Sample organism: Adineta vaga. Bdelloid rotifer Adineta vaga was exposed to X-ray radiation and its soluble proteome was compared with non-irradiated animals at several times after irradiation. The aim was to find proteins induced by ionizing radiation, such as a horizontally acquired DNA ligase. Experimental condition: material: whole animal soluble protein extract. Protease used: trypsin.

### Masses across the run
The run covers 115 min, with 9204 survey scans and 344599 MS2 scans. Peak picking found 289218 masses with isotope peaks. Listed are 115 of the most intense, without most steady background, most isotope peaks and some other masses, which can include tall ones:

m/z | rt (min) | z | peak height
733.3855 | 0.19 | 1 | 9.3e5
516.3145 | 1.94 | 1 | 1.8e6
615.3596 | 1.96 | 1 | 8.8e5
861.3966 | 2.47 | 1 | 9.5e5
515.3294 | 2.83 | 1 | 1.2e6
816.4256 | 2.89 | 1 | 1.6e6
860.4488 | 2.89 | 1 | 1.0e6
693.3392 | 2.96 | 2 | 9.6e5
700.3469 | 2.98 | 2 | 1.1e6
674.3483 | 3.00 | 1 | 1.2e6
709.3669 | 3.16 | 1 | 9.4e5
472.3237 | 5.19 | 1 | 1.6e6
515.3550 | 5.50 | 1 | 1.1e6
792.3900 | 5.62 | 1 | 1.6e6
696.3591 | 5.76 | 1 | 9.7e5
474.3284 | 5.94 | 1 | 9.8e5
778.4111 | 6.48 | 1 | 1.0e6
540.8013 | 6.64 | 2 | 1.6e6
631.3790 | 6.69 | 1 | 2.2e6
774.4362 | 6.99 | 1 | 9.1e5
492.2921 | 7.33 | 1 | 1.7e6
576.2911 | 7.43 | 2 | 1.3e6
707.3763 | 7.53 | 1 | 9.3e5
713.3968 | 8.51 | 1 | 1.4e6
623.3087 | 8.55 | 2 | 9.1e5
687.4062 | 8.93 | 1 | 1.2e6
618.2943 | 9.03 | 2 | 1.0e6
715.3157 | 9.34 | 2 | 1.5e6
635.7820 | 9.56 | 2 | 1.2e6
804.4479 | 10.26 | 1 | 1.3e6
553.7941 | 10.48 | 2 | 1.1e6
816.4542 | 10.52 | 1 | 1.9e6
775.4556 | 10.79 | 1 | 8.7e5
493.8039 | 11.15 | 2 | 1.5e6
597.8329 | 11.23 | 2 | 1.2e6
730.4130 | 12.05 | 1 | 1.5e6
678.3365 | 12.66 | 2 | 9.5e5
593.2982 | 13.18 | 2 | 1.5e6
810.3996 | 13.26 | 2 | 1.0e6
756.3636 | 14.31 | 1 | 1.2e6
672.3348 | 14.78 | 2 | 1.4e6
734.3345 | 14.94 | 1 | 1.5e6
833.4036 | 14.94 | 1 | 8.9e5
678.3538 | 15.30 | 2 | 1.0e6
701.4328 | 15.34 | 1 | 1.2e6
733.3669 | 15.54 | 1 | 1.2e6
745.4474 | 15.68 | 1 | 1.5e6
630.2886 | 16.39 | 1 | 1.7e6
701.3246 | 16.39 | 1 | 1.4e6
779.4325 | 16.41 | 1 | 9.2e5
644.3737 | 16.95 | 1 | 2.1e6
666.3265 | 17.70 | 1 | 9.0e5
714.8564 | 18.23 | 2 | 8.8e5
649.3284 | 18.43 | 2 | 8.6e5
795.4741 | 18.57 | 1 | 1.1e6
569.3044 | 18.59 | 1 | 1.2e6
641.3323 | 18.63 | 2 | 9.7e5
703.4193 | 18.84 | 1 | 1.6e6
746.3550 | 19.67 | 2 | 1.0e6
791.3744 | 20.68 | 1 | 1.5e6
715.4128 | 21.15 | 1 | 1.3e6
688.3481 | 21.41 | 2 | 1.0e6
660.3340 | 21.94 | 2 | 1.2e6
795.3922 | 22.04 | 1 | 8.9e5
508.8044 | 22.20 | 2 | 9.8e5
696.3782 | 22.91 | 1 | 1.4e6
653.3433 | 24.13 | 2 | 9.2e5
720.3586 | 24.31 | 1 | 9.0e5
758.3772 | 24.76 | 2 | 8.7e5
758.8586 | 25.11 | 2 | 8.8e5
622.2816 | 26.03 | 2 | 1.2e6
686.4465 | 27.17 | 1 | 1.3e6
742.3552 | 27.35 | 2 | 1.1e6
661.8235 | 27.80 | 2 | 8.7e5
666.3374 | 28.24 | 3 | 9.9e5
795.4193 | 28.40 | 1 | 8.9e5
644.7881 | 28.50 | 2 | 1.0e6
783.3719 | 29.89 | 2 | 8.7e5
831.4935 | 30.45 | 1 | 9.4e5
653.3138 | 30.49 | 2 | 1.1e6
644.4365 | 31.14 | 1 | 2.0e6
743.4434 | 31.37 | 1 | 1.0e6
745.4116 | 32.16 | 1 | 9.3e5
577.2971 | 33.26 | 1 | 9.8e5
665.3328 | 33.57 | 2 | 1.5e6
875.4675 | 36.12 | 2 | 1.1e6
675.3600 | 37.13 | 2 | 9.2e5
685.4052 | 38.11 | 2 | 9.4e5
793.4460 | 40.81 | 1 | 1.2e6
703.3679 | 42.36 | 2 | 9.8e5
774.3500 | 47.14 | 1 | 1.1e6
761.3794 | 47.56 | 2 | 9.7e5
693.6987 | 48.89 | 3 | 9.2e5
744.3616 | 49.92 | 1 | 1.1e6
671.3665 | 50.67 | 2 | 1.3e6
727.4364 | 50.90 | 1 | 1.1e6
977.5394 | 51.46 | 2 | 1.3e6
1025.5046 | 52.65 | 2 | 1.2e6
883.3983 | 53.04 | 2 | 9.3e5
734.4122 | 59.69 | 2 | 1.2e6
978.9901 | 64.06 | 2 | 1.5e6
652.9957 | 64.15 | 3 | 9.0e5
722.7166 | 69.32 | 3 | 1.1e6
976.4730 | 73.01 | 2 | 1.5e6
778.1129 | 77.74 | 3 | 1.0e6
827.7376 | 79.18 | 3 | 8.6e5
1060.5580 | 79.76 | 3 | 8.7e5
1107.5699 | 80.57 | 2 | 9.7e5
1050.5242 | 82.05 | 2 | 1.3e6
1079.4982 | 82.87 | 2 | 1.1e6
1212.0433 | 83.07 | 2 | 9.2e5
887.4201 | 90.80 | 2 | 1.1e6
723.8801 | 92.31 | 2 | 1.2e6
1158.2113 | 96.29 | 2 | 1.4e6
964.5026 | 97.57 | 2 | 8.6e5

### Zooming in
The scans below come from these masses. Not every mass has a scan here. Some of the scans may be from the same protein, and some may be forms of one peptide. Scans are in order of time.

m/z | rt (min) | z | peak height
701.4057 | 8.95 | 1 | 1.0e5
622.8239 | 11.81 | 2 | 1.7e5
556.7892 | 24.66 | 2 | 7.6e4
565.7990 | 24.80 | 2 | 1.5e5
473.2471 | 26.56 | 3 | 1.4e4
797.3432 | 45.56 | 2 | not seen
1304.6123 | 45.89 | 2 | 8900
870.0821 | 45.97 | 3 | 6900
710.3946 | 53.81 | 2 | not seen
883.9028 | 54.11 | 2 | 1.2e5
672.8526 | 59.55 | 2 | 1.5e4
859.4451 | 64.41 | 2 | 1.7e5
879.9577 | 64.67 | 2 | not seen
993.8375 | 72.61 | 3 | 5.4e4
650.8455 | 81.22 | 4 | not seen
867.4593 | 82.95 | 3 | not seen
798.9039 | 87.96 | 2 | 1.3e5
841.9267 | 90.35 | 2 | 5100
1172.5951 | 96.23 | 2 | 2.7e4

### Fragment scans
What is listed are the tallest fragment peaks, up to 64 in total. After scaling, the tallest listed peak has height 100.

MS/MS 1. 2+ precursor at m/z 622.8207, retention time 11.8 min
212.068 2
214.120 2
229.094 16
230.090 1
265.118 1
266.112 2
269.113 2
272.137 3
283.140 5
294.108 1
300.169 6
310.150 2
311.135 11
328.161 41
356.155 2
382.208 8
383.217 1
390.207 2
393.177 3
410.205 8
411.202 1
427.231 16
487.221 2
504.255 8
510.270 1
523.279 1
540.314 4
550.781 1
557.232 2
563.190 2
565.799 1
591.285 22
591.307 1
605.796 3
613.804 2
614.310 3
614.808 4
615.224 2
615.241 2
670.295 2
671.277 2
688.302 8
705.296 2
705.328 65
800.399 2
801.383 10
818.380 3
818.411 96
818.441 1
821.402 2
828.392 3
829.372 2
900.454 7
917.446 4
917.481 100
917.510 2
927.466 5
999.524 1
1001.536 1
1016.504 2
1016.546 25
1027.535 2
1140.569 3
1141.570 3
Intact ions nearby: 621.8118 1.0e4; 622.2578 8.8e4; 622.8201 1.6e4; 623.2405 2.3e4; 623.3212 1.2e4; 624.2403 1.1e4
Proposed peptides:
1. NNVVINSNTNR (confidence 99%)
Source protein: Endoplasmic reticulum chaperone BIP (XAT740_LOCUS7662, A0A813Z6B2, Adineta ricciae)
Annotated peaks: {"212.068": "b2-NH3+", "214.120": "int(NV)", "229.094": "b2+", "272.137": "y2-NH3+", "300.169": "a3+", "310.150": "b3-H2O+", "311.135": "b3-NH3+", "328.161": "b3+", "390.207": "y3+", "410.205": "b4-NH3+", "427.231": "b4+", "487.221": "y4-NH3+", "504.255": "y4+", "540.314": "b5+", "565.799": "y10++", "591.285": "y5+", "614.310": "precursor-NH3++", "688.302": "y6-NH3+", "705.328": "y6+", "800.399": "y7-H2O+", "801.383": "y7-NH3+", "818.411": "y7+", "900.454": "y8-NH3+", "917.481": "y8+", "999.524": "y9-NH3+", "1016.546": "y9+"}

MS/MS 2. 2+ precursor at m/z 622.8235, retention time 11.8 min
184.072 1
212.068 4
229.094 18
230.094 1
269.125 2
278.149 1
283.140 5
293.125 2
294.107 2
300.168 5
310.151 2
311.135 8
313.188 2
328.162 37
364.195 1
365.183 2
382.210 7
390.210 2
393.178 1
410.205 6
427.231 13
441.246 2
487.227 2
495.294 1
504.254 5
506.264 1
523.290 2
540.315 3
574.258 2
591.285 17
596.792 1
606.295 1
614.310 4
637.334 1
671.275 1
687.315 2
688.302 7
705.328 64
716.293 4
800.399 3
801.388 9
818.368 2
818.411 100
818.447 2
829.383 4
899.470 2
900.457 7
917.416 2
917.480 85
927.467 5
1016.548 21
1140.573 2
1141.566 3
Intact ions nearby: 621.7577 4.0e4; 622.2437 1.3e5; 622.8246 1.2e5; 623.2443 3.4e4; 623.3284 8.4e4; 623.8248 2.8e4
The same precursor as scan 1 and at about the same time. Shared peaks include scan 1's b5+, y3+, y4+, y5+, y6+, y7+, y8+ and y9+.
Proposed peptides:
1. NNVVINSNTNR (confidence 99%)
Source protein: Endoplasmic reticulum chaperone BIP (XAT740_LOCUS7662, A0A813Z6B2, Adineta ricciae)
Annotated peaks: {"212.068": "b2-NH3+", "229.094": "b2+", "300.168": "a3+", "310.151": "b3-H2O+", "311.135": "b3-NH3+", "313.188": "int(NVV)", "328.162": "b3+", "390.210": "y3+", "410.205": "b4-NH3+", "427.231": "b4+", "487.227": "y4-NH3+", "504.254": "y4+", "523.290": "b5-NH3+", "540.315": "b5+", "574.258": "y5-NH3+", "591.285": "y5+", "614.310": "precursor-NH3++", "637.334": "b6-NH3+", "687.315": "y6-H2O+", "688.302": "y6-NH3+", "705.328": "y6+", "800.399": "y7-H2O+", "801.388": "y7-NH3+", "818.411": "y7+", "899.470": "y8-H2O+", "900.457": "y8-NH3+", "917.480": "y8+", "1016.548": "y9+"}

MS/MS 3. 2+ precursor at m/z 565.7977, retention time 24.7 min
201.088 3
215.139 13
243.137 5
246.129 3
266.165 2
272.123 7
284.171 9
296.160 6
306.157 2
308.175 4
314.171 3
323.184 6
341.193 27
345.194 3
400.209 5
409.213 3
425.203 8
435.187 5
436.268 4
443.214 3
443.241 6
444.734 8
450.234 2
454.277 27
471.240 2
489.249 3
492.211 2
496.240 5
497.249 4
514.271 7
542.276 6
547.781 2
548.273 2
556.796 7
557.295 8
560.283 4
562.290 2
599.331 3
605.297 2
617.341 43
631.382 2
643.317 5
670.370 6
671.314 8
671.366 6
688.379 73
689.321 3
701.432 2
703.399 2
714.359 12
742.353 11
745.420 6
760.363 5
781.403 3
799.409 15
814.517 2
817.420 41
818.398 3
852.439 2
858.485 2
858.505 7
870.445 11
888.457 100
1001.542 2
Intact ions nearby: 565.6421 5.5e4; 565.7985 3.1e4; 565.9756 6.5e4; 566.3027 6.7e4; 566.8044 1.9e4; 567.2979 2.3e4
Proposed peptides:
1. EIAEAYLGHK (confidence 99%)
Source protein: Endoplasmic reticulum chaperone BIP (XAT740_LOCUS7662, A0A813Z6B2, Adineta ricciae)
Annotated peaks: {"201.088": "int(AE)", "215.139": "a2+", "243.137": "b2+", "272.123": "int(AEA)", "284.171": "y2+", "296.160": "b3-H2O+", "314.171": "b3+", "323.184": "y3-H2O+", "341.193": "y3+", "400.209": "y7-H2O++", "409.213": "y7++", "425.203": "b4-H2O+", "435.187": "int(AEAY)", "436.268": "y4-H2O+", "443.214": "b4+", "444.734": "y8++", "454.277": "y4+", "496.240": "b5-H2O+", "556.796": "precursor-H2O++", "557.295": "precursor-H2O++ isotope", "617.341": "y5+", "688.379": "y6+", "799.409": "y7-H2O+", "817.420": "y7+", "870.445": "y8-H2O+", "888.457": "y8+", "1001.542": "y9+"}

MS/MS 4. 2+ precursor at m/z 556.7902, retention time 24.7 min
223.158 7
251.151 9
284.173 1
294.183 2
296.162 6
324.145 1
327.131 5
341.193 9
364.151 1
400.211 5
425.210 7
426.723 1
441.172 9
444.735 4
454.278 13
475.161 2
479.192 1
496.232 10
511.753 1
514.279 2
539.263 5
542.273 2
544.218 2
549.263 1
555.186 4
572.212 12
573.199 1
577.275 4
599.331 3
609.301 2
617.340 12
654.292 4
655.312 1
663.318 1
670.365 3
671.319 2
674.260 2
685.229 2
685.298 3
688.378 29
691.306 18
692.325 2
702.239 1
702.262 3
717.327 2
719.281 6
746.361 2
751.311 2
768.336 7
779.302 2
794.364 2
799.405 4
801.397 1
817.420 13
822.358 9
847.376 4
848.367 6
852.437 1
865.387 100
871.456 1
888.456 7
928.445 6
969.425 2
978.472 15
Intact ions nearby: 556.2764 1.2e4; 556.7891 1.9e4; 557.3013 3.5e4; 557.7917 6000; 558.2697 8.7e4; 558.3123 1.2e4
Relative to scan 3, this peptide measures about 18.01 Da lighter. Recurring here: scan 3's y2+, y3+, y4+, y5+, y6+, y7+, y8+ and y8++. Moved by the same mass: scan 3's b3+ to 296.162.
Proposed peptides:
1. [-18.0106]-EIAEAYLGHK (confidence 75%)
Source protein: Endoplasmic reticulum chaperone BIP (XAT740_LOCUS7662, A0A813Z6B2, Adineta ricciae), if the peptide is right
Annotated peaks: {"284.173": "y2+", "296.162": "b3+", "341.193": "y3+", "364.151": "int(EAY)", "400.211": "y7-H2O++", "444.735": "y8++", "454.278": "y4+", "617.340": "y5+", "688.378": "y6+", "799.405": "y7-H2O+", "817.420": "y7+", "888.456": "y8+"}

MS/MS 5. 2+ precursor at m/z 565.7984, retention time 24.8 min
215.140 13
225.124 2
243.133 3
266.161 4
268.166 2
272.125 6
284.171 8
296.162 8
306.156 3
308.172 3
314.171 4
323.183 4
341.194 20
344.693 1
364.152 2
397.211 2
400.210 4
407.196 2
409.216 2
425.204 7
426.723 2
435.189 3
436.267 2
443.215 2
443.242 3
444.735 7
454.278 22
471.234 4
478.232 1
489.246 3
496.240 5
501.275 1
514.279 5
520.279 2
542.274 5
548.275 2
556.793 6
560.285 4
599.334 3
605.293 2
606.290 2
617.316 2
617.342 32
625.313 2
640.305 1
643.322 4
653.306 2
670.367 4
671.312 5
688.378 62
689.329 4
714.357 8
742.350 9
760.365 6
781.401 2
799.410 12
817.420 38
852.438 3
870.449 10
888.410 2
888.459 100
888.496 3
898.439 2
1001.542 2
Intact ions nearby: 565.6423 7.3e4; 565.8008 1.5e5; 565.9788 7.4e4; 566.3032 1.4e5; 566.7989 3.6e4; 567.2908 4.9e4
The same precursor as scan 3 and at about the same time. The peaks in common include scan 3's y4+, y5+, y6+, y7+, y7++, y8+, y8++ and y9+.
Proposed peptides:
1. EIAEAYLGHK (confidence 99%)
Source protein: Endoplasmic reticulum chaperone BIP (XAT740_LOCUS7662, A0A813Z6B2, Adineta ricciae)
Annotated peaks: {"215.140": "a2+", "225.124": "b2-H2O+", "243.133": "b2+", "266.161": "y2-H2O+", "272.125": "int(AEA)", "284.171": "y2+", "296.162": "b3-H2O+", "308.172": "int(LGH)", "314.171": "b3+", "323.183": "y3-H2O+", "341.194": "y3+", "344.693": "y6++", "364.152": "int(EAY)", "400.210": "y7-H2O++", "409.216": "y7++", "425.204": "b4-H2O+", "435.189": "int(AEAY)", "436.267": "y4-H2O+", "443.215": "b4+", "444.735": "y8++", "454.278": "y4+", "471.234": "int(YLGH)", "496.240": "b5-H2O+", "501.275": "y9++", "556.793": "precursor-H2O++", "617.342": "y5+", "688.378": "y6+", "799.410": "y7-H2O+", "817.420": "y7+", "870.449": "y8-H2O+", "888.459": "y8+", "1001.542": "y9+"}

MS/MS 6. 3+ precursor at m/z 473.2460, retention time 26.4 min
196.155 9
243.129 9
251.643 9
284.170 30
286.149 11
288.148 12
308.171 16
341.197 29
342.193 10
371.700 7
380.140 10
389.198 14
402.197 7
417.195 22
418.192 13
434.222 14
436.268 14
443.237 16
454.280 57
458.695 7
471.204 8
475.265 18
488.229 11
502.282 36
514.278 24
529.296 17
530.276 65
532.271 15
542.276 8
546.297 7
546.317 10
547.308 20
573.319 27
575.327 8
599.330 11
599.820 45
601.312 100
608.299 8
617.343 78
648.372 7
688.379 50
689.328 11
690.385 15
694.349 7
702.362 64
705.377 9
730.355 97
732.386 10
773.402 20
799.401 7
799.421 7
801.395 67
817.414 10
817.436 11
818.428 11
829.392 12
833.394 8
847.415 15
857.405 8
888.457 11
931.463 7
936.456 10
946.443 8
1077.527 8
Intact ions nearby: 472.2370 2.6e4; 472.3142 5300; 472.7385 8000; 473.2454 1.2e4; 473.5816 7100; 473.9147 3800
Compared with scan 5, the neutral mass is about 287.13 Da heavier. Shared peaks include scan 5's y2+, y3+, y4+, y5+, y6+, y7+ and y8+. Shifted by that mass: scan 5's b2+ to 530.276 (b4+ here), b3+ to 601.312 (b5+ here), b4+ to 730.355 (b6+ here).
Proposed peptides:
1. MREIAEAYLGHK (confidence 99%)
Source protein: Endoplasmic reticulum chaperone BIP (XAT740_LOCUS7662, A0A813Z6B2, Adineta ricciae)
Annotated peaks: {"284.170": "y2+", "286.149": "int(RE)", "288.148": "b2+", "308.171": "int(LGH)", "341.197": "y3+", "389.198": "a3+", "417.195": "b3+", "436.268": "y4-H2O+", "454.280": "y4+", "502.282": "a4+", "530.276": "b4+", "573.319": "a5+", "601.312": "b5+", "617.343": "y5+", "688.379": "y6+", "702.362": "a6+", "730.355": "b6+", "773.402": "a7+", "799.401": "y7-H2O+", "801.395": "b7+", "817.414": "y7+", "888.457": "y8+", "946.443": "b8-H2O+", "1077.527": "b9+"}

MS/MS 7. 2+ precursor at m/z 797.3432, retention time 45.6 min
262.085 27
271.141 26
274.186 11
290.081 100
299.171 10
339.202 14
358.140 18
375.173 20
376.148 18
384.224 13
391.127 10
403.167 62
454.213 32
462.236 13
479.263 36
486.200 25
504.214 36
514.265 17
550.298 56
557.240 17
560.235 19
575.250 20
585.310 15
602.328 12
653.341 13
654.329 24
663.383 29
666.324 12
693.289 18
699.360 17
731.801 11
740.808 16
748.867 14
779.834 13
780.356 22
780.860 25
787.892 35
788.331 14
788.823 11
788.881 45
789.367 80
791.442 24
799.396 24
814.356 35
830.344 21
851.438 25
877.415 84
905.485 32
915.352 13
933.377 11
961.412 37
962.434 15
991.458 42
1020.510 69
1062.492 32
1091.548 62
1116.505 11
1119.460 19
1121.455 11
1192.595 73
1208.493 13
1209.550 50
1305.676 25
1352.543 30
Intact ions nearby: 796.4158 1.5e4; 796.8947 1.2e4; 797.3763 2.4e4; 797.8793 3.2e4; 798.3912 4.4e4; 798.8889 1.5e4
Proposed peptides:
1. LQGSSC[+57.0215]FC[+57.0215]TVC[+57.0215]FK (confidence 90%)
Source protein: Uncharacterized protein (EDS130_LOCUS5055, A0A813SZT5, Adineta ricciae)
Annotated peaks: {"299.171": "b3+", "454.213": "y3+", "654.329": "y5+", "731.801": "y12-H2O++", "740.808": "y12++", "788.331": "precursor-H2O++", "788.823": "precursor-NH3++", "814.356": "y6+", "961.412": "y7+", "1121.455": "y8+", "1208.493": "y9+", "1352.543": "y11+"}
Likely also present: C[+57.0215]EITADNQLAQGFK, 2+, precursor 797.88. Ions: b2+ 290.081, b3+ 403.167, y4+ 479.263, b4+ 504.214, y5+ 550.298, b5+ 575.250, y6+ 663.383, y7+ 791.442, y8+ 905.485, y9+ 1020.510, y10+ 1091.548, b10+ 1116.505, y11+ 1192.595, y12+ 1305.676

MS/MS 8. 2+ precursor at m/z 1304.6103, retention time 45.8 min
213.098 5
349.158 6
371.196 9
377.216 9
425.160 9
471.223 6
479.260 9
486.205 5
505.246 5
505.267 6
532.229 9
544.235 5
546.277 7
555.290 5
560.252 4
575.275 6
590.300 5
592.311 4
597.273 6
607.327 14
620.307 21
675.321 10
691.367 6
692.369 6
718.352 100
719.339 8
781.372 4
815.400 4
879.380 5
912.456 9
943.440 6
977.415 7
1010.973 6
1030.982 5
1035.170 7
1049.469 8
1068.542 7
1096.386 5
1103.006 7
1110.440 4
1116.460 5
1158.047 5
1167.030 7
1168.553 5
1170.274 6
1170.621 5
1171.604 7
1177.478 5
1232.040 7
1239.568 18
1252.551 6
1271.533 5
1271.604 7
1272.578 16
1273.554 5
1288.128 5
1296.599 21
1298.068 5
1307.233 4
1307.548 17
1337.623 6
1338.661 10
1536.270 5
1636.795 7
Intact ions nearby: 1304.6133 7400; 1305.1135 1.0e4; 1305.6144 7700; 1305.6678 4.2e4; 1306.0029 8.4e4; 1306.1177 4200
Proposed peptides:
1. LYQGQQPPPGGDVPPTGDEGNKDEL (confidence 90%)
Source protein: Endoplasmic reticulum chaperone BIP (XAT740_LOCUS7662, A0A813Z6B2, Adineta ricciae)
Annotated peaks: {"377.216": "a3+", "590.300": "b5+", "675.321": "y6+", "718.352": "b6+", "815.400": "b7+", "912.456": "b8+", "1158.047": "y23-NH3++", "1239.568": "y24-NH3++", "1337.623": "b13+"}

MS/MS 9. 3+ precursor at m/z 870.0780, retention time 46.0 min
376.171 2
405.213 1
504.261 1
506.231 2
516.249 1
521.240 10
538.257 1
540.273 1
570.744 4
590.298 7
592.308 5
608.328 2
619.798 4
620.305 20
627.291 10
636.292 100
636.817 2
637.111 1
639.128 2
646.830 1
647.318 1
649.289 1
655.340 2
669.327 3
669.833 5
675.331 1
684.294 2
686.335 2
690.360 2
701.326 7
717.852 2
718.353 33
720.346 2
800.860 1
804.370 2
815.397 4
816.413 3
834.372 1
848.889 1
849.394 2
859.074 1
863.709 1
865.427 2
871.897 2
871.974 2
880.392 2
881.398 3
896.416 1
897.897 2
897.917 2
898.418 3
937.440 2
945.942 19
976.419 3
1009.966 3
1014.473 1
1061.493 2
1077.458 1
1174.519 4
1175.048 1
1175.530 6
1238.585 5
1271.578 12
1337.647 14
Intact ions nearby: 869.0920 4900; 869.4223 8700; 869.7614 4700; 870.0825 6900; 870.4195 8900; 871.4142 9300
The same neutral mass as scan 8, at another charge and at about the same time. Shared peaks include that scan's b5+, b6+, b7+, b13+ and y6+.
Proposed peptides:
1. LYQGQQPPPGGDVPPTGDEGNKDEL (confidence 99%)
Source protein: Endoplasmic reticulum chaperone BIP (XAT740_LOCUS7662, A0A813Z6B2, Adineta ricciae)
Annotated peaks: {"376.171": "y3+", "405.213": "b3+", "504.261": "y4+", "590.298": "b5+", "627.291": "y12-H2O++", "636.292": "y12++", "675.331": "y6+", "690.360": "a6+", "701.326": "b6-NH3+", "718.353": "b6+", "804.370": "y7+", "815.397": "b7+", "848.889": "y17++", "849.394": "y17++ isotope", "937.440": "y19-NH3++", "945.942": "y19++", "976.419": "y9+", "1009.966": "y20++", "1077.458": "y10+", "1174.519": "y11+", "1175.530": "y11+ isotope", "1238.585": "b12+", "1271.578": "y12+", "1337.647": "b13+"}

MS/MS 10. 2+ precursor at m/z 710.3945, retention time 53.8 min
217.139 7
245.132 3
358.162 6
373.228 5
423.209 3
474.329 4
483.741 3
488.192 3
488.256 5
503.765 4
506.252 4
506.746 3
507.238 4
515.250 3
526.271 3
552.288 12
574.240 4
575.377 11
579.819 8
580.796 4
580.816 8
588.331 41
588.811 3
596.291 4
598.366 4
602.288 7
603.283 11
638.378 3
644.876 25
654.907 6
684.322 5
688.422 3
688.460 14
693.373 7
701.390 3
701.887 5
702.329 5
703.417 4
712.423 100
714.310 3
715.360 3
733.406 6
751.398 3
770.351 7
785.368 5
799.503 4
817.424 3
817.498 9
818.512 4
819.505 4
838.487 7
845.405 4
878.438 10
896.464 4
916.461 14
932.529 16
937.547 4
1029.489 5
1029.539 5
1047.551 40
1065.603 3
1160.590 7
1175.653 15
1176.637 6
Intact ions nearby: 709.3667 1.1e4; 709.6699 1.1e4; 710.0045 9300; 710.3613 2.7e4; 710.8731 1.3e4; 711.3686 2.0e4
Proposed peptides:
1. MLKDDELTTLIK (confidence 75%)
Annotated peaks: {"217.139": "a2+", "245.132": "b2+", "358.162": "int(DEL)", "373.228": "b3+", "423.209": "b7++", "474.329": "y4+", "488.256": "b4+", "515.250": "b9-H2O++", "575.377": "y5+", "579.819": "y10-NH3++", "580.796": "b10++", "588.331": "y10++", "603.283": "b5+", "644.876": "y11++", "688.460": "y6+", "701.390": "precursor-H2O++", "701.887": "precursor-NH3++", "714.310": "b6-H2O+", "799.503": "y7-H2O+", "817.498": "y7+", "845.405": "b7+", "932.529": "y8+", "1029.489": "b9-H2O+", "1029.539": "y9-H2O+", "1047.551": "y9+", "1160.590": "b10+", "1175.653": "y10+"}

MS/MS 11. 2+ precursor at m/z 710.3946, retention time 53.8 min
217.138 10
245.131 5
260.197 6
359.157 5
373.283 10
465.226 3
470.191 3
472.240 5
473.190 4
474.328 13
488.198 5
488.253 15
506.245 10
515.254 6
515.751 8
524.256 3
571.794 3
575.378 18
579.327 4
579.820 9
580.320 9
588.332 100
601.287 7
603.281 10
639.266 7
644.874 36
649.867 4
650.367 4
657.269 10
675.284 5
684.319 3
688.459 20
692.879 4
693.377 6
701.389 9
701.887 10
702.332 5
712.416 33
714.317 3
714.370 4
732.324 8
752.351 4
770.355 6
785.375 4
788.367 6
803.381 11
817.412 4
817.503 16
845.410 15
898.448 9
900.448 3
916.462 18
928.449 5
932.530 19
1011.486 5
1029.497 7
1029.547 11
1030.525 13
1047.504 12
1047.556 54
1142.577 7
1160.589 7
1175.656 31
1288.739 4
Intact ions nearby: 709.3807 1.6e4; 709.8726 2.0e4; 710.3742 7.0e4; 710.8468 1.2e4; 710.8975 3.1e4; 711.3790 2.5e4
Proposed peptides:
1. MLKDDELTTLIK (confidence 75%)
Annotated peaks: {"217.138": "a2+", "245.131": "b2+", "260.197": "y2+", "359.157": "int(KDD)", "373.283": "y3+", "472.240": "int(LKDD)", "473.190": "int(DDEL)", "474.328": "y4+", "488.198": "int(KDDE)", "488.253": "b4+", "515.254": "b9-H2O++", "515.751": "b9-H2O++ isotope", "524.256": "b9++", "571.794": "b10-H2O++", "575.378": "y5+", "579.327": "y10-H2O++", "579.820": "y10-NH3++", "580.320": "y10-NH3++ isotope", "588.332": "y10++", "603.281": "b5+", "644.874": "y11++", "688.459": "y6+", "701.389": "precursor-H2O++", "701.887": "precursor-NH3++", "714.317": "b6-H2O+", "732.324": "b6+", "817.412": "a7+", "817.503": "y7+", "845.410": "b7+", "928.449": "b8-H2O+", "932.530": "y8+", "1029.497": "b9-H2O+", "1029.547": "y9-H2O+", "1030.525": "y9-NH3+", "1047.504": "b9+", "1047.556": "y9+", "1142.577": "b10-H2O+", "1160.589": "b10+", "1175.656": "y10+", "1288.739": "y11+"}

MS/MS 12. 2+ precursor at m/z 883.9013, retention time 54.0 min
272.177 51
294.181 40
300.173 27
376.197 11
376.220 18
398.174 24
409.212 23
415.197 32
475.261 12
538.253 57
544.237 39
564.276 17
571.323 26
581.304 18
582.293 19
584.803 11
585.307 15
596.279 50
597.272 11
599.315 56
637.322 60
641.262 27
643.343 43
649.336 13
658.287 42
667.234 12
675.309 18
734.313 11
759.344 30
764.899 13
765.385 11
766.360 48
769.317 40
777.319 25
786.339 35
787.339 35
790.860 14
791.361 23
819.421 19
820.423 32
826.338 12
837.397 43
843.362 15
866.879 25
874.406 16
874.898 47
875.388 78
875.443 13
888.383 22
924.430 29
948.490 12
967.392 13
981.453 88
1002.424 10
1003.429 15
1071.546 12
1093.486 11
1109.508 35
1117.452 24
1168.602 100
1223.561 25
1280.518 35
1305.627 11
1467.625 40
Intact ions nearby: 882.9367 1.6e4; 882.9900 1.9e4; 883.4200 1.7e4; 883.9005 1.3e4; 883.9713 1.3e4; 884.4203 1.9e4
Proposed peptides: unknown

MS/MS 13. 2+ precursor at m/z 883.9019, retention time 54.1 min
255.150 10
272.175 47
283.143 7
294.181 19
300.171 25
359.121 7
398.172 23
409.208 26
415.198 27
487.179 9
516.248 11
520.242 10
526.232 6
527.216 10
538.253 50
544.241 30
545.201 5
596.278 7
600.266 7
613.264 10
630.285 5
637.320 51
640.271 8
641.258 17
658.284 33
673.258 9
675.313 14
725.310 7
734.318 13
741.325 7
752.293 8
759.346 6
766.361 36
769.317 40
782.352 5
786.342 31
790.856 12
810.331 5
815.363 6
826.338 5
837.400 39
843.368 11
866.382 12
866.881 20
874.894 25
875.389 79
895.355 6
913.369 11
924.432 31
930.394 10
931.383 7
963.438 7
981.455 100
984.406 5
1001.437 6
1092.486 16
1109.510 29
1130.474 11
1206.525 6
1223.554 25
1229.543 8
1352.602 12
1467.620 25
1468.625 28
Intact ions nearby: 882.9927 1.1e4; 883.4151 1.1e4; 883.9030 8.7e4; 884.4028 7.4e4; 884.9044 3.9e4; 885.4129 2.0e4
Proposed peptides: unassigned

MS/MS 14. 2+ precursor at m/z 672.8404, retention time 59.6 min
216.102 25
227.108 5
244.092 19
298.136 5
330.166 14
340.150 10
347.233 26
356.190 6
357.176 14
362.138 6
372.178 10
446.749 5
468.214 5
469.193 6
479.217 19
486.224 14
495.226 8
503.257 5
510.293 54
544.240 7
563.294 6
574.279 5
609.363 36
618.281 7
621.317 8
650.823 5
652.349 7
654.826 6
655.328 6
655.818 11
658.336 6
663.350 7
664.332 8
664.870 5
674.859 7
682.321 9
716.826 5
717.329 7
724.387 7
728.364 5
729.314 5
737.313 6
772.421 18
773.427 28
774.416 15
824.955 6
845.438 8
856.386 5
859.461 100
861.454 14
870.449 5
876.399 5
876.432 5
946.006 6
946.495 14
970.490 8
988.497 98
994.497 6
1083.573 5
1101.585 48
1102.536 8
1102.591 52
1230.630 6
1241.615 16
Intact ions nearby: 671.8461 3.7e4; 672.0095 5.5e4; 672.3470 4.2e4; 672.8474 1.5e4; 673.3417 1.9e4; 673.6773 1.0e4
Proposed peptides:
1. NELESYVYSLK (confidence 99%)
Source protein: Endoplasmic reticulum chaperone BIP (XAT740_LOCUS7662, A0A813Z6B2, Adineta ricciae)
Annotated peaks: {"216.102": "a2+", "244.092": "b2+", "330.166": "int(LES)", "340.150": "b3-NH3+", "347.233": "y3+", "357.176": "b3+", "372.178": "int(ELE)", "468.214": "b4-H2O+", "469.193": "b4-NH3+", "479.217": "int(ESYV)", "486.224": "b4+", "510.293": "y4+", "609.363": "y5+", "664.332": "precursor-NH3++", "772.421": "y6+", "859.461": "y7+", "970.490": "y8-H2O+", "988.497": "y8+", "1083.573": "y9-H2O+", "1101.585": "y9+", "1102.591": "y9+ isotope", "1230.630": "y10+"}

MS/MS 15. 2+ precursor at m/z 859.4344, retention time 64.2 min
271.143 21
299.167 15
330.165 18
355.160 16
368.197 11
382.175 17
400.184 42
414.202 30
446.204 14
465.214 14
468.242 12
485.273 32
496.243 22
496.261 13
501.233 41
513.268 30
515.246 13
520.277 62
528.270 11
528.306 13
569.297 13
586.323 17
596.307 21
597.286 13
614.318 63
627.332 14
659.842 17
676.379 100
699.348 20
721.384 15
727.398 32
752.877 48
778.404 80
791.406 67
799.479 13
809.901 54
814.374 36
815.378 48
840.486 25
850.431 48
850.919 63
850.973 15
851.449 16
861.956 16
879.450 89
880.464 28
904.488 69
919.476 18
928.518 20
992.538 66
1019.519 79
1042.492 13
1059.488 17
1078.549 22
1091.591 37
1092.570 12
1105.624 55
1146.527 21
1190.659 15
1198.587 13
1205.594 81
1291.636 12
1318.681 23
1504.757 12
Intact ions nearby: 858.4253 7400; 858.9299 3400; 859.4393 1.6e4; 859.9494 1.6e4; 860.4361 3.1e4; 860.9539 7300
Proposed peptides:
1. VNGELWDLDRPFEK (confidence 75%)
Annotated peaks: {"271.143": "b3+", "382.175": "b4-H2O+", "400.184": "b4+", "414.202": "int(NGEL)", "485.273": "a5+", "496.243": "b5-NH3+", "513.268": "b5+", "520.277": "y4+", "659.842": "y10++", "676.379": "y5+", "699.348": "b6+", "752.877": "y12++", "791.406": "y6+", "809.901": "y13++", "814.374": "b7+", "850.431": "precursor-H2O++", "850.919": "precursor-NH3++", "904.488": "y7+", "1019.519": "y8+", "1042.492": "b9+", "1198.587": "b10+", "1205.594": "y9+", "1318.681": "y10+", "1504.757": "y12+"}

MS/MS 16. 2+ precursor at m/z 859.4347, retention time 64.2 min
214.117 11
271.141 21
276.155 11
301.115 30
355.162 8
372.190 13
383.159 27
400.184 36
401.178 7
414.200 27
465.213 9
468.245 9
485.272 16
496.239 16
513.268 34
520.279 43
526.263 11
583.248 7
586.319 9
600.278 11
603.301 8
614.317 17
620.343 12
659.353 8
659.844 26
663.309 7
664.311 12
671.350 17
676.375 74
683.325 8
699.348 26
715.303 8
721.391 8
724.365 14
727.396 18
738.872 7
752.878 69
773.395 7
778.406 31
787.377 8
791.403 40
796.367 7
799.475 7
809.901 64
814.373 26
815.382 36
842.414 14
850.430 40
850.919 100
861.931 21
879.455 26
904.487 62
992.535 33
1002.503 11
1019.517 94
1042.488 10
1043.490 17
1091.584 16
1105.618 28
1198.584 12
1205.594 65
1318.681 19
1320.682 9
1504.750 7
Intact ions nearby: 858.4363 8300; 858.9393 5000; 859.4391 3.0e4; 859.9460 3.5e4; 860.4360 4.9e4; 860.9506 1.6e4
Proposed peptides:
1. VNGELWDLDRPFEK (confidence 75%)
Annotated peaks: {"214.117": "b2+", "271.141": "b3+", "276.155": "y2+", "301.115": "int(NGE)", "372.190": "a4+", "383.159": "b4-NH3+", "400.184": "b4+", "414.200": "int(NGEL)", "485.272": "a5+", "496.239": "b5-NH3+", "513.268": "b5+", "520.279": "y4+", "603.301": "y9++", "659.353": "y5-NH3+", "659.844": "y10++", "671.350": "a6+", "676.375": "y5+", "699.348": "b6+", "724.365": "y11++", "752.878": "y12++", "773.395": "y6-H2O+", "791.403": "y6+", "796.367": "b7-H2O+", "809.901": "y13++", "814.373": "b7+", "850.430": "precursor-H2O++", "850.919": "precursor-NH3++", "904.487": "y7+", "1002.503": "y8-NH3+", "1019.517": "y8+", "1042.488": "b9+", "1198.584": "b10+", "1205.594": "y9+", "1318.681": "y10+", "1504.750": "y12+"}

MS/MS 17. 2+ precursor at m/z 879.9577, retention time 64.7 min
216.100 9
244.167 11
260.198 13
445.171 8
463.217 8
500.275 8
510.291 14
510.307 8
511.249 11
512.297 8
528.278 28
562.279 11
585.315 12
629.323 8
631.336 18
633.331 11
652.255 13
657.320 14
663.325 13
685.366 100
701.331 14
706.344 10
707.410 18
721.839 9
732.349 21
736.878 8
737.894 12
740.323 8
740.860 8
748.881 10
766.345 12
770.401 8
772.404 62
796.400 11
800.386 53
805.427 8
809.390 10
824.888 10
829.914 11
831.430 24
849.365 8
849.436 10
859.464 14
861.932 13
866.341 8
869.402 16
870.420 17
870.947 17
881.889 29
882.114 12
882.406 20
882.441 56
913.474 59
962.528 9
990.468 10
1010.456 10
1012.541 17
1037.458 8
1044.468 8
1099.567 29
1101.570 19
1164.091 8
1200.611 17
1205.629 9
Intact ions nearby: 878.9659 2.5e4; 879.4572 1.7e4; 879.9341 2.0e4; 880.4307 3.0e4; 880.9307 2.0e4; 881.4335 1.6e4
Proposed peptides:
1. VDAKNELESYVYSLK picked at isotope +1 (confidence 99%)
Source protein: Endoplasmic reticulum chaperone BIP (XAT740_LOCUS7662, A0A813Z6B2, Adineta ricciae)
Annotated peaks: {"260.198": "y2+", "510.291": "y4+", "511.249": "b5-NH3+", "528.278": "b5+", "629.323": "a6+", "657.320": "b6+", "706.344": "b12++", "736.878": "y12++", "740.860": "b13-H2O++", "770.401": "b7+", "772.404": "y13++", "829.914": "y14++", "859.464": "y7+", "870.947": "precursor-NH3++", "882.406": "b8-NH3+", "1101.570": "y9+"}

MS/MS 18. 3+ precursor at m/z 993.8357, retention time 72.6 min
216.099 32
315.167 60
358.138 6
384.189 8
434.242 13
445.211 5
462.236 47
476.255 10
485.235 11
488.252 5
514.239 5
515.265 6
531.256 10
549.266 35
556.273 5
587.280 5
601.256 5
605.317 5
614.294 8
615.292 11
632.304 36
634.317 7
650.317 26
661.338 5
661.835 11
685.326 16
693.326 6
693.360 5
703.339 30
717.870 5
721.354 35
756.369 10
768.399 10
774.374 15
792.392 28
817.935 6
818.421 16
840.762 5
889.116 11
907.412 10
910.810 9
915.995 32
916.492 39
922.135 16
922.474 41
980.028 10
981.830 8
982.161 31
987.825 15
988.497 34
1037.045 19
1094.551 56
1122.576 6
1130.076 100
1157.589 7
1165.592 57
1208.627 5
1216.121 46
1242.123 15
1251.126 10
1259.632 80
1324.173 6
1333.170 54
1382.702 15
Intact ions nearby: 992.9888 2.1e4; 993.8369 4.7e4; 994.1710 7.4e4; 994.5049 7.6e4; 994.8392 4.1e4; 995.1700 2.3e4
Proposed peptides:
1. SQVFSTAADNQPVVTIQVFEGERPMTK (confidence 99%)
Source protein: Endoplasmic reticulum chaperone BIP (XAT740_LOCUS7662, A0A813Z6B2, Adineta ricciae)
Annotated peaks: {"216.099": "b2+", "315.167": "b3+", "358.138": "int(DNQ)", "434.242": "a4+", "445.211": "b4-NH3+", "462.236": "b4+", "476.255": "y4+", "531.256": "b5-H2O+", "549.266": "b5+", "632.304": "b6-H2O+", "650.317": "b6+", "661.338": "y11++", "693.360": "a7+", "703.339": "b7-H2O+", "717.870": "y12++", "721.354": "b7+", "768.399": "y13++", "774.374": "b8-H2O+", "792.392": "b8+", "817.935": "y14++", "818.421": "y7+", "889.116": "y24+++", "907.412": "b9+", "915.995": "y16++", "916.492": "y16++ isotope", "922.135": "y25+++", "922.474": "y25+++ isotope", "980.028": "y17++", "987.825": "precursor-H2O+++", "1037.045": "y18++", "1130.076": "y20++", "1165.592": "y21++", "1216.121": "y22++", "1251.126": "y23-NH3++", "1259.632": "y23++", "1324.173": "y24-H2O++", "1333.170": "y24++", "1382.702": "y25++"}

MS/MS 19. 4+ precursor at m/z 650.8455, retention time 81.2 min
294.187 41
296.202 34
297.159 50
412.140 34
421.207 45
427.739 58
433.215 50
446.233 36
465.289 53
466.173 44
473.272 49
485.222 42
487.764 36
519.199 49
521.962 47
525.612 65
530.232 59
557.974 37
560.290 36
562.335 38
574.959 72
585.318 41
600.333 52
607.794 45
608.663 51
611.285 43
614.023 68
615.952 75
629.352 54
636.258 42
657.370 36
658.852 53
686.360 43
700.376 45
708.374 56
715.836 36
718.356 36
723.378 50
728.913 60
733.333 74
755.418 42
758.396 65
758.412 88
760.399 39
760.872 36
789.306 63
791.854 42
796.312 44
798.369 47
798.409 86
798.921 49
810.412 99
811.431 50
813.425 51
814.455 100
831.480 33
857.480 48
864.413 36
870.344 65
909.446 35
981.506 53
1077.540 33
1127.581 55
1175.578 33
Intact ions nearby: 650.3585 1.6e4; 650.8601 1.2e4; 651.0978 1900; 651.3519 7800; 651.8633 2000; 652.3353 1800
Proposed peptides:
1. KKEDVGTVIGIDLGTTYSC[+57.0215]VGIFK (confidence 90%)
Source protein: Endoplasmic reticulum chaperone BIP (XAT740_LOCUS7662, A0A813Z6B2, Adineta ricciae)
Annotated peaks: {"294.187": "y2+", "600.333": "b5+", "607.794": "y11-H2O++", "723.378": "y6+", "755.418": "b15-NH3++", "758.412": "b7+", "810.412": "y7+", "814.455": "b16++", "857.480": "b8+", "1175.578": "y10+"}

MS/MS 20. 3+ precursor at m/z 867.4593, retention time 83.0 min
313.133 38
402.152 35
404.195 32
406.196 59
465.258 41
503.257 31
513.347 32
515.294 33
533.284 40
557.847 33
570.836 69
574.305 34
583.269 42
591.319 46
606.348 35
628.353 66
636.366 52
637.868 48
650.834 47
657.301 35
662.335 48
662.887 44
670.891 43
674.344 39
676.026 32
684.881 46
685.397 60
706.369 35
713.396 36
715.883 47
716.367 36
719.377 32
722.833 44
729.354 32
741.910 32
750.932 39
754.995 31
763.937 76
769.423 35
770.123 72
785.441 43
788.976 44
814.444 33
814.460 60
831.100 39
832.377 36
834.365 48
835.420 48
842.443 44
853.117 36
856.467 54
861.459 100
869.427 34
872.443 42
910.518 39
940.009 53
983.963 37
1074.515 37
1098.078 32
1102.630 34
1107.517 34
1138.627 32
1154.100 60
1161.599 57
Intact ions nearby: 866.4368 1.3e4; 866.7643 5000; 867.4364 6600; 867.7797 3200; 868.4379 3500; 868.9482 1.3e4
Proposed peptides:
1. KKEDVGTVIGIDLGTTYSC[+57.0215]VGIFK (confidence 90%)
Source protein: Endoplasmic reticulum chaperone BIP (XAT740_LOCUS7662, A0A813Z6B2, Adineta ricciae)
Annotated peaks: {"570.836": "b11++", "628.353": "b12++", "684.881": "b13++", "706.369": "y6-NH3+", "713.396": "b14++", "763.937": "b15++", "814.444": "b16++", "861.459": "precursor-H2O+++", "872.443": "y16++", "1074.515": "y9+", "1154.100": "b22++"}

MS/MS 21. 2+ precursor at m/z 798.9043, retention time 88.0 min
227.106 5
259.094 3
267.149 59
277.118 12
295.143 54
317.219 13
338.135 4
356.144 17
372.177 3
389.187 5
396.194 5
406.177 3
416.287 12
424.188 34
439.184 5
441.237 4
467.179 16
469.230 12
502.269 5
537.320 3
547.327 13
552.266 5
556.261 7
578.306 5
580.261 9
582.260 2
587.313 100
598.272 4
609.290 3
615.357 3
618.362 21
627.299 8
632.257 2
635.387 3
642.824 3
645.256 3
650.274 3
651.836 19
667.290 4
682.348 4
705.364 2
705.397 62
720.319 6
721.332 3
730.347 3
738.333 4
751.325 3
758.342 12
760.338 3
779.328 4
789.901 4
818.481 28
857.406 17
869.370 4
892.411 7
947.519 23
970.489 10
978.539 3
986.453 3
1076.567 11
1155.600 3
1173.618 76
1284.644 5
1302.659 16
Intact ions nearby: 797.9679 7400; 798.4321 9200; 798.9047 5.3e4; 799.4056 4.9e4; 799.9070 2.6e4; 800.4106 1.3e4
Proposed peptides:
1. FFEPEEISAMVLGK (confidence 99%)
Source protein: Endoplasmic reticulum chaperone BIP (XAT740_LOCUS7662, A0A813Z6B2, Adineta ricciae)
Annotated peaks: {"259.094": "int(EE)", "267.149": "a2+", "277.118": "int(FE)", "295.143": "b2+", "317.219": "y3+", "338.135": "int(EPE-H2O)", "356.144": "int(EPE)", "372.177": "int(EEI)", "389.187": "int(SAMV)", "396.194": "a3+", "406.177": "b3-H2O+", "416.287": "y4+", "424.188": "b3+", "469.230": "int(PEEI)", "547.327": "y5+", "556.261": "int(PEEIS)", "578.306": "y11-H2O++", "587.313": "y11++", "618.362": "y6+", "627.299": "int(PEEISA)", "642.824": "y12-H2O++", "651.836": "y12++", "705.397": "y7+", "751.325": "a6+", "779.328": "b6+", "789.901": "precursor-H2O++", "818.481": "y8+", "892.411": "b7+", "947.519": "y9+", "1076.567": "y10+", "1155.600": "y11-H2O+", "1173.618": "y11+", "1284.644": "y12-H2O+", "1302.659": "y12+"}

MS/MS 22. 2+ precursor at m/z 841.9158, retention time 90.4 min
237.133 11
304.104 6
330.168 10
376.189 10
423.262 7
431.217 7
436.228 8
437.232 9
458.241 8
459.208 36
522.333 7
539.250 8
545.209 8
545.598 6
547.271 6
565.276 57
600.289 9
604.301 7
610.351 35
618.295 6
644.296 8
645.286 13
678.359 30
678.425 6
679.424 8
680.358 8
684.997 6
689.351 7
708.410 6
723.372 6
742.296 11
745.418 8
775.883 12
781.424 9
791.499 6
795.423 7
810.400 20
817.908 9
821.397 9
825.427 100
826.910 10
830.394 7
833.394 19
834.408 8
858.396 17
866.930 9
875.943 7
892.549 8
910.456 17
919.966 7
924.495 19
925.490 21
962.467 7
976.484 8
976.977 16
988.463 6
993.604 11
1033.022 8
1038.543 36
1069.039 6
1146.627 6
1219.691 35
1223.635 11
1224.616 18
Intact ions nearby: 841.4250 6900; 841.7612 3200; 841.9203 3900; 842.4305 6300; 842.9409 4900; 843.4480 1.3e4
Proposed peptides:
1. TLDEWNVFIENFR (confidence 99%)
Source protein: Bromo domain-containing protein (XAT740_LOCUS7987, A0A813ZM15, Adineta ricciae)
Annotated peaks: {"330.168": "b3+", "431.217": "a4+", "436.228": "y3+", "459.208": "b4+", "547.271": "y4-H2O+", "565.276": "y4+", "604.301": "y9-NH3++", "645.286": "b5+", "678.359": "y5+", "742.296": "b6-NH3+", "825.427": "y6+", "833.394": "precursor-NH3++", "858.396": "b7+", "924.495": "y7+", "1038.543": "y8+", "1224.616": "y9+"}
Likely also present: GITWGEDTLWVYLK, 2+, precursor 840.94. Ions: y3+ 423.262, b4+ 458.241, y4+ 522.333, y5+ 708.410, y10+ 1223.635

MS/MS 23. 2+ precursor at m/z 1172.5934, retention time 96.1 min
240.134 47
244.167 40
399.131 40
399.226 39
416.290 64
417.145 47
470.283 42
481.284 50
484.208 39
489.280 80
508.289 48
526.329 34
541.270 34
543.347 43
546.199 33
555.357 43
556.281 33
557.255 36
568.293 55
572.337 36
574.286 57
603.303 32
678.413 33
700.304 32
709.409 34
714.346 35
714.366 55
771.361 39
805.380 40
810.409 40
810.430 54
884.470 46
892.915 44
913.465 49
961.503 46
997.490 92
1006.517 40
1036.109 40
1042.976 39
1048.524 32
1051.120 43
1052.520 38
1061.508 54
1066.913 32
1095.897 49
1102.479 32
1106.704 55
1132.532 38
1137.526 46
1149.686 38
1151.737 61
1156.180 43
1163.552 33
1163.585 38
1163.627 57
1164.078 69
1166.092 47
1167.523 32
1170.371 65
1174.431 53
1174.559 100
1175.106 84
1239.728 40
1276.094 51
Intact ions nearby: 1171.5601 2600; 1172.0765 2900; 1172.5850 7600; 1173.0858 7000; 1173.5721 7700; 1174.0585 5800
Proposed peptides:
1. EDVGTVIGIDLGTTYSC[+57.0215]VGIFK (confidence 50%)
Source protein: Endoplasmic reticulum chaperone BIP (XAT740_LOCUS7662, A0A813Z6B2, Adineta ricciae), if the peptide is right
Annotated peaks: {"484.208": "b5-H2O+", "714.366": "b7+", "810.409": "y7+", "884.470": "b9+", "913.465": "y17-NH3++", "1163.585": "precursor-H2O++", "1164.078": "precursor-NH3++"}

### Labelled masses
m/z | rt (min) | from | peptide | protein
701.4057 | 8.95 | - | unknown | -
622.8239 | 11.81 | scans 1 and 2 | NNVVINSNTNR | Endoplasmic reticulum chaperone BIP (A0A813Z6B2)
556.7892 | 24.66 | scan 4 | [-18.0106]-EIAEAYLGHK (uncertain) | Endoplasmic reticulum chaperone BIP (A0A813Z6B2), if the peptide is right
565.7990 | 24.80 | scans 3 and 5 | EIAEAYLGHK | Endoplasmic reticulum chaperone BIP (A0A813Z6B2)
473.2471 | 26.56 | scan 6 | MREIAEAYLGHK | Endoplasmic reticulum chaperone BIP (A0A813Z6B2)
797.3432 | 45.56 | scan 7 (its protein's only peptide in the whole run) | LQGSSC[+57.0215]FC[+57.0215]TVC[+57.0215]FK | Uncharacterized protein (A0A813SZT5) (rests on one peptide)
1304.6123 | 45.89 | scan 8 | LYQGQQPPPGGDVPPTGDEGNKDEL | Endoplasmic reticulum chaperone BIP (A0A813Z6B2)
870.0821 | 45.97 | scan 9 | LYQGQQPPPGGDVPPTGDEGNKDEL | Endoplasmic reticulum chaperone BIP (A0A813Z6B2)
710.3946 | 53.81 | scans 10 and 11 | MLKDDELTTLIK (uncertain) | -
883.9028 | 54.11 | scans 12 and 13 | unknown | -
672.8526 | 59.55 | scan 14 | NELESYVYSLK | Endoplasmic reticulum chaperone BIP (A0A813Z6B2)
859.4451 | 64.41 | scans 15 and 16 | VNGELWDLDRPFEK (uncertain) | -
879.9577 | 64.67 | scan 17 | VDAKNELESYVYSLK picked at isotope +1 | Endoplasmic reticulum chaperone BIP (A0A813Z6B2)
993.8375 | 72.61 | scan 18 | SQVFSTAADNQPVVTIQVFEGERPMTK | Endoplasmic reticulum chaperone BIP (A0A813Z6B2)
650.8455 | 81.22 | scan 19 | KKEDVGTVIGIDLGTTYSC[+57.0215]VGIFK | Endoplasmic reticulum chaperone BIP (A0A813Z6B2)
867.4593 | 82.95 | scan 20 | KKEDVGTVIGIDLGTTYSC[+57.0215]VGIFK | Endoplasmic reticulum chaperone BIP (A0A813Z6B2)
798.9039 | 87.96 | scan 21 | FFEPEEISAMVLGK | Endoplasmic reticulum chaperone BIP (A0A813Z6B2)
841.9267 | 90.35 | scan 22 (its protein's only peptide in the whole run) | TLDEWNVFIENFR | Bromo domain-containing protein (A0A813ZM15) (rests on one peptide)
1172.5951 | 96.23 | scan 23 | EDVGTVIGIDLGTTYSC[+57.0215]VGIFK (uncertain) | Endoplasmic reticulum chaperone BIP (A0A813Z6B2), if the peptide is right

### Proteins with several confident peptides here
- Scans 1, 2, 3, 5, 6, 8, 9, 14, 17, 18, 19, 20 and 21: 9 peptides of Endoplasmic reticulum chaperone BIP (XAT740_LOCUS7662, A0A813Z6B2, Adineta ricciae). These scans cover residues 26-49, 141-166, 450-476, 524-534, 561-575 and 637-661 of its 661 residues. Scans 4 and 23 may belong here too.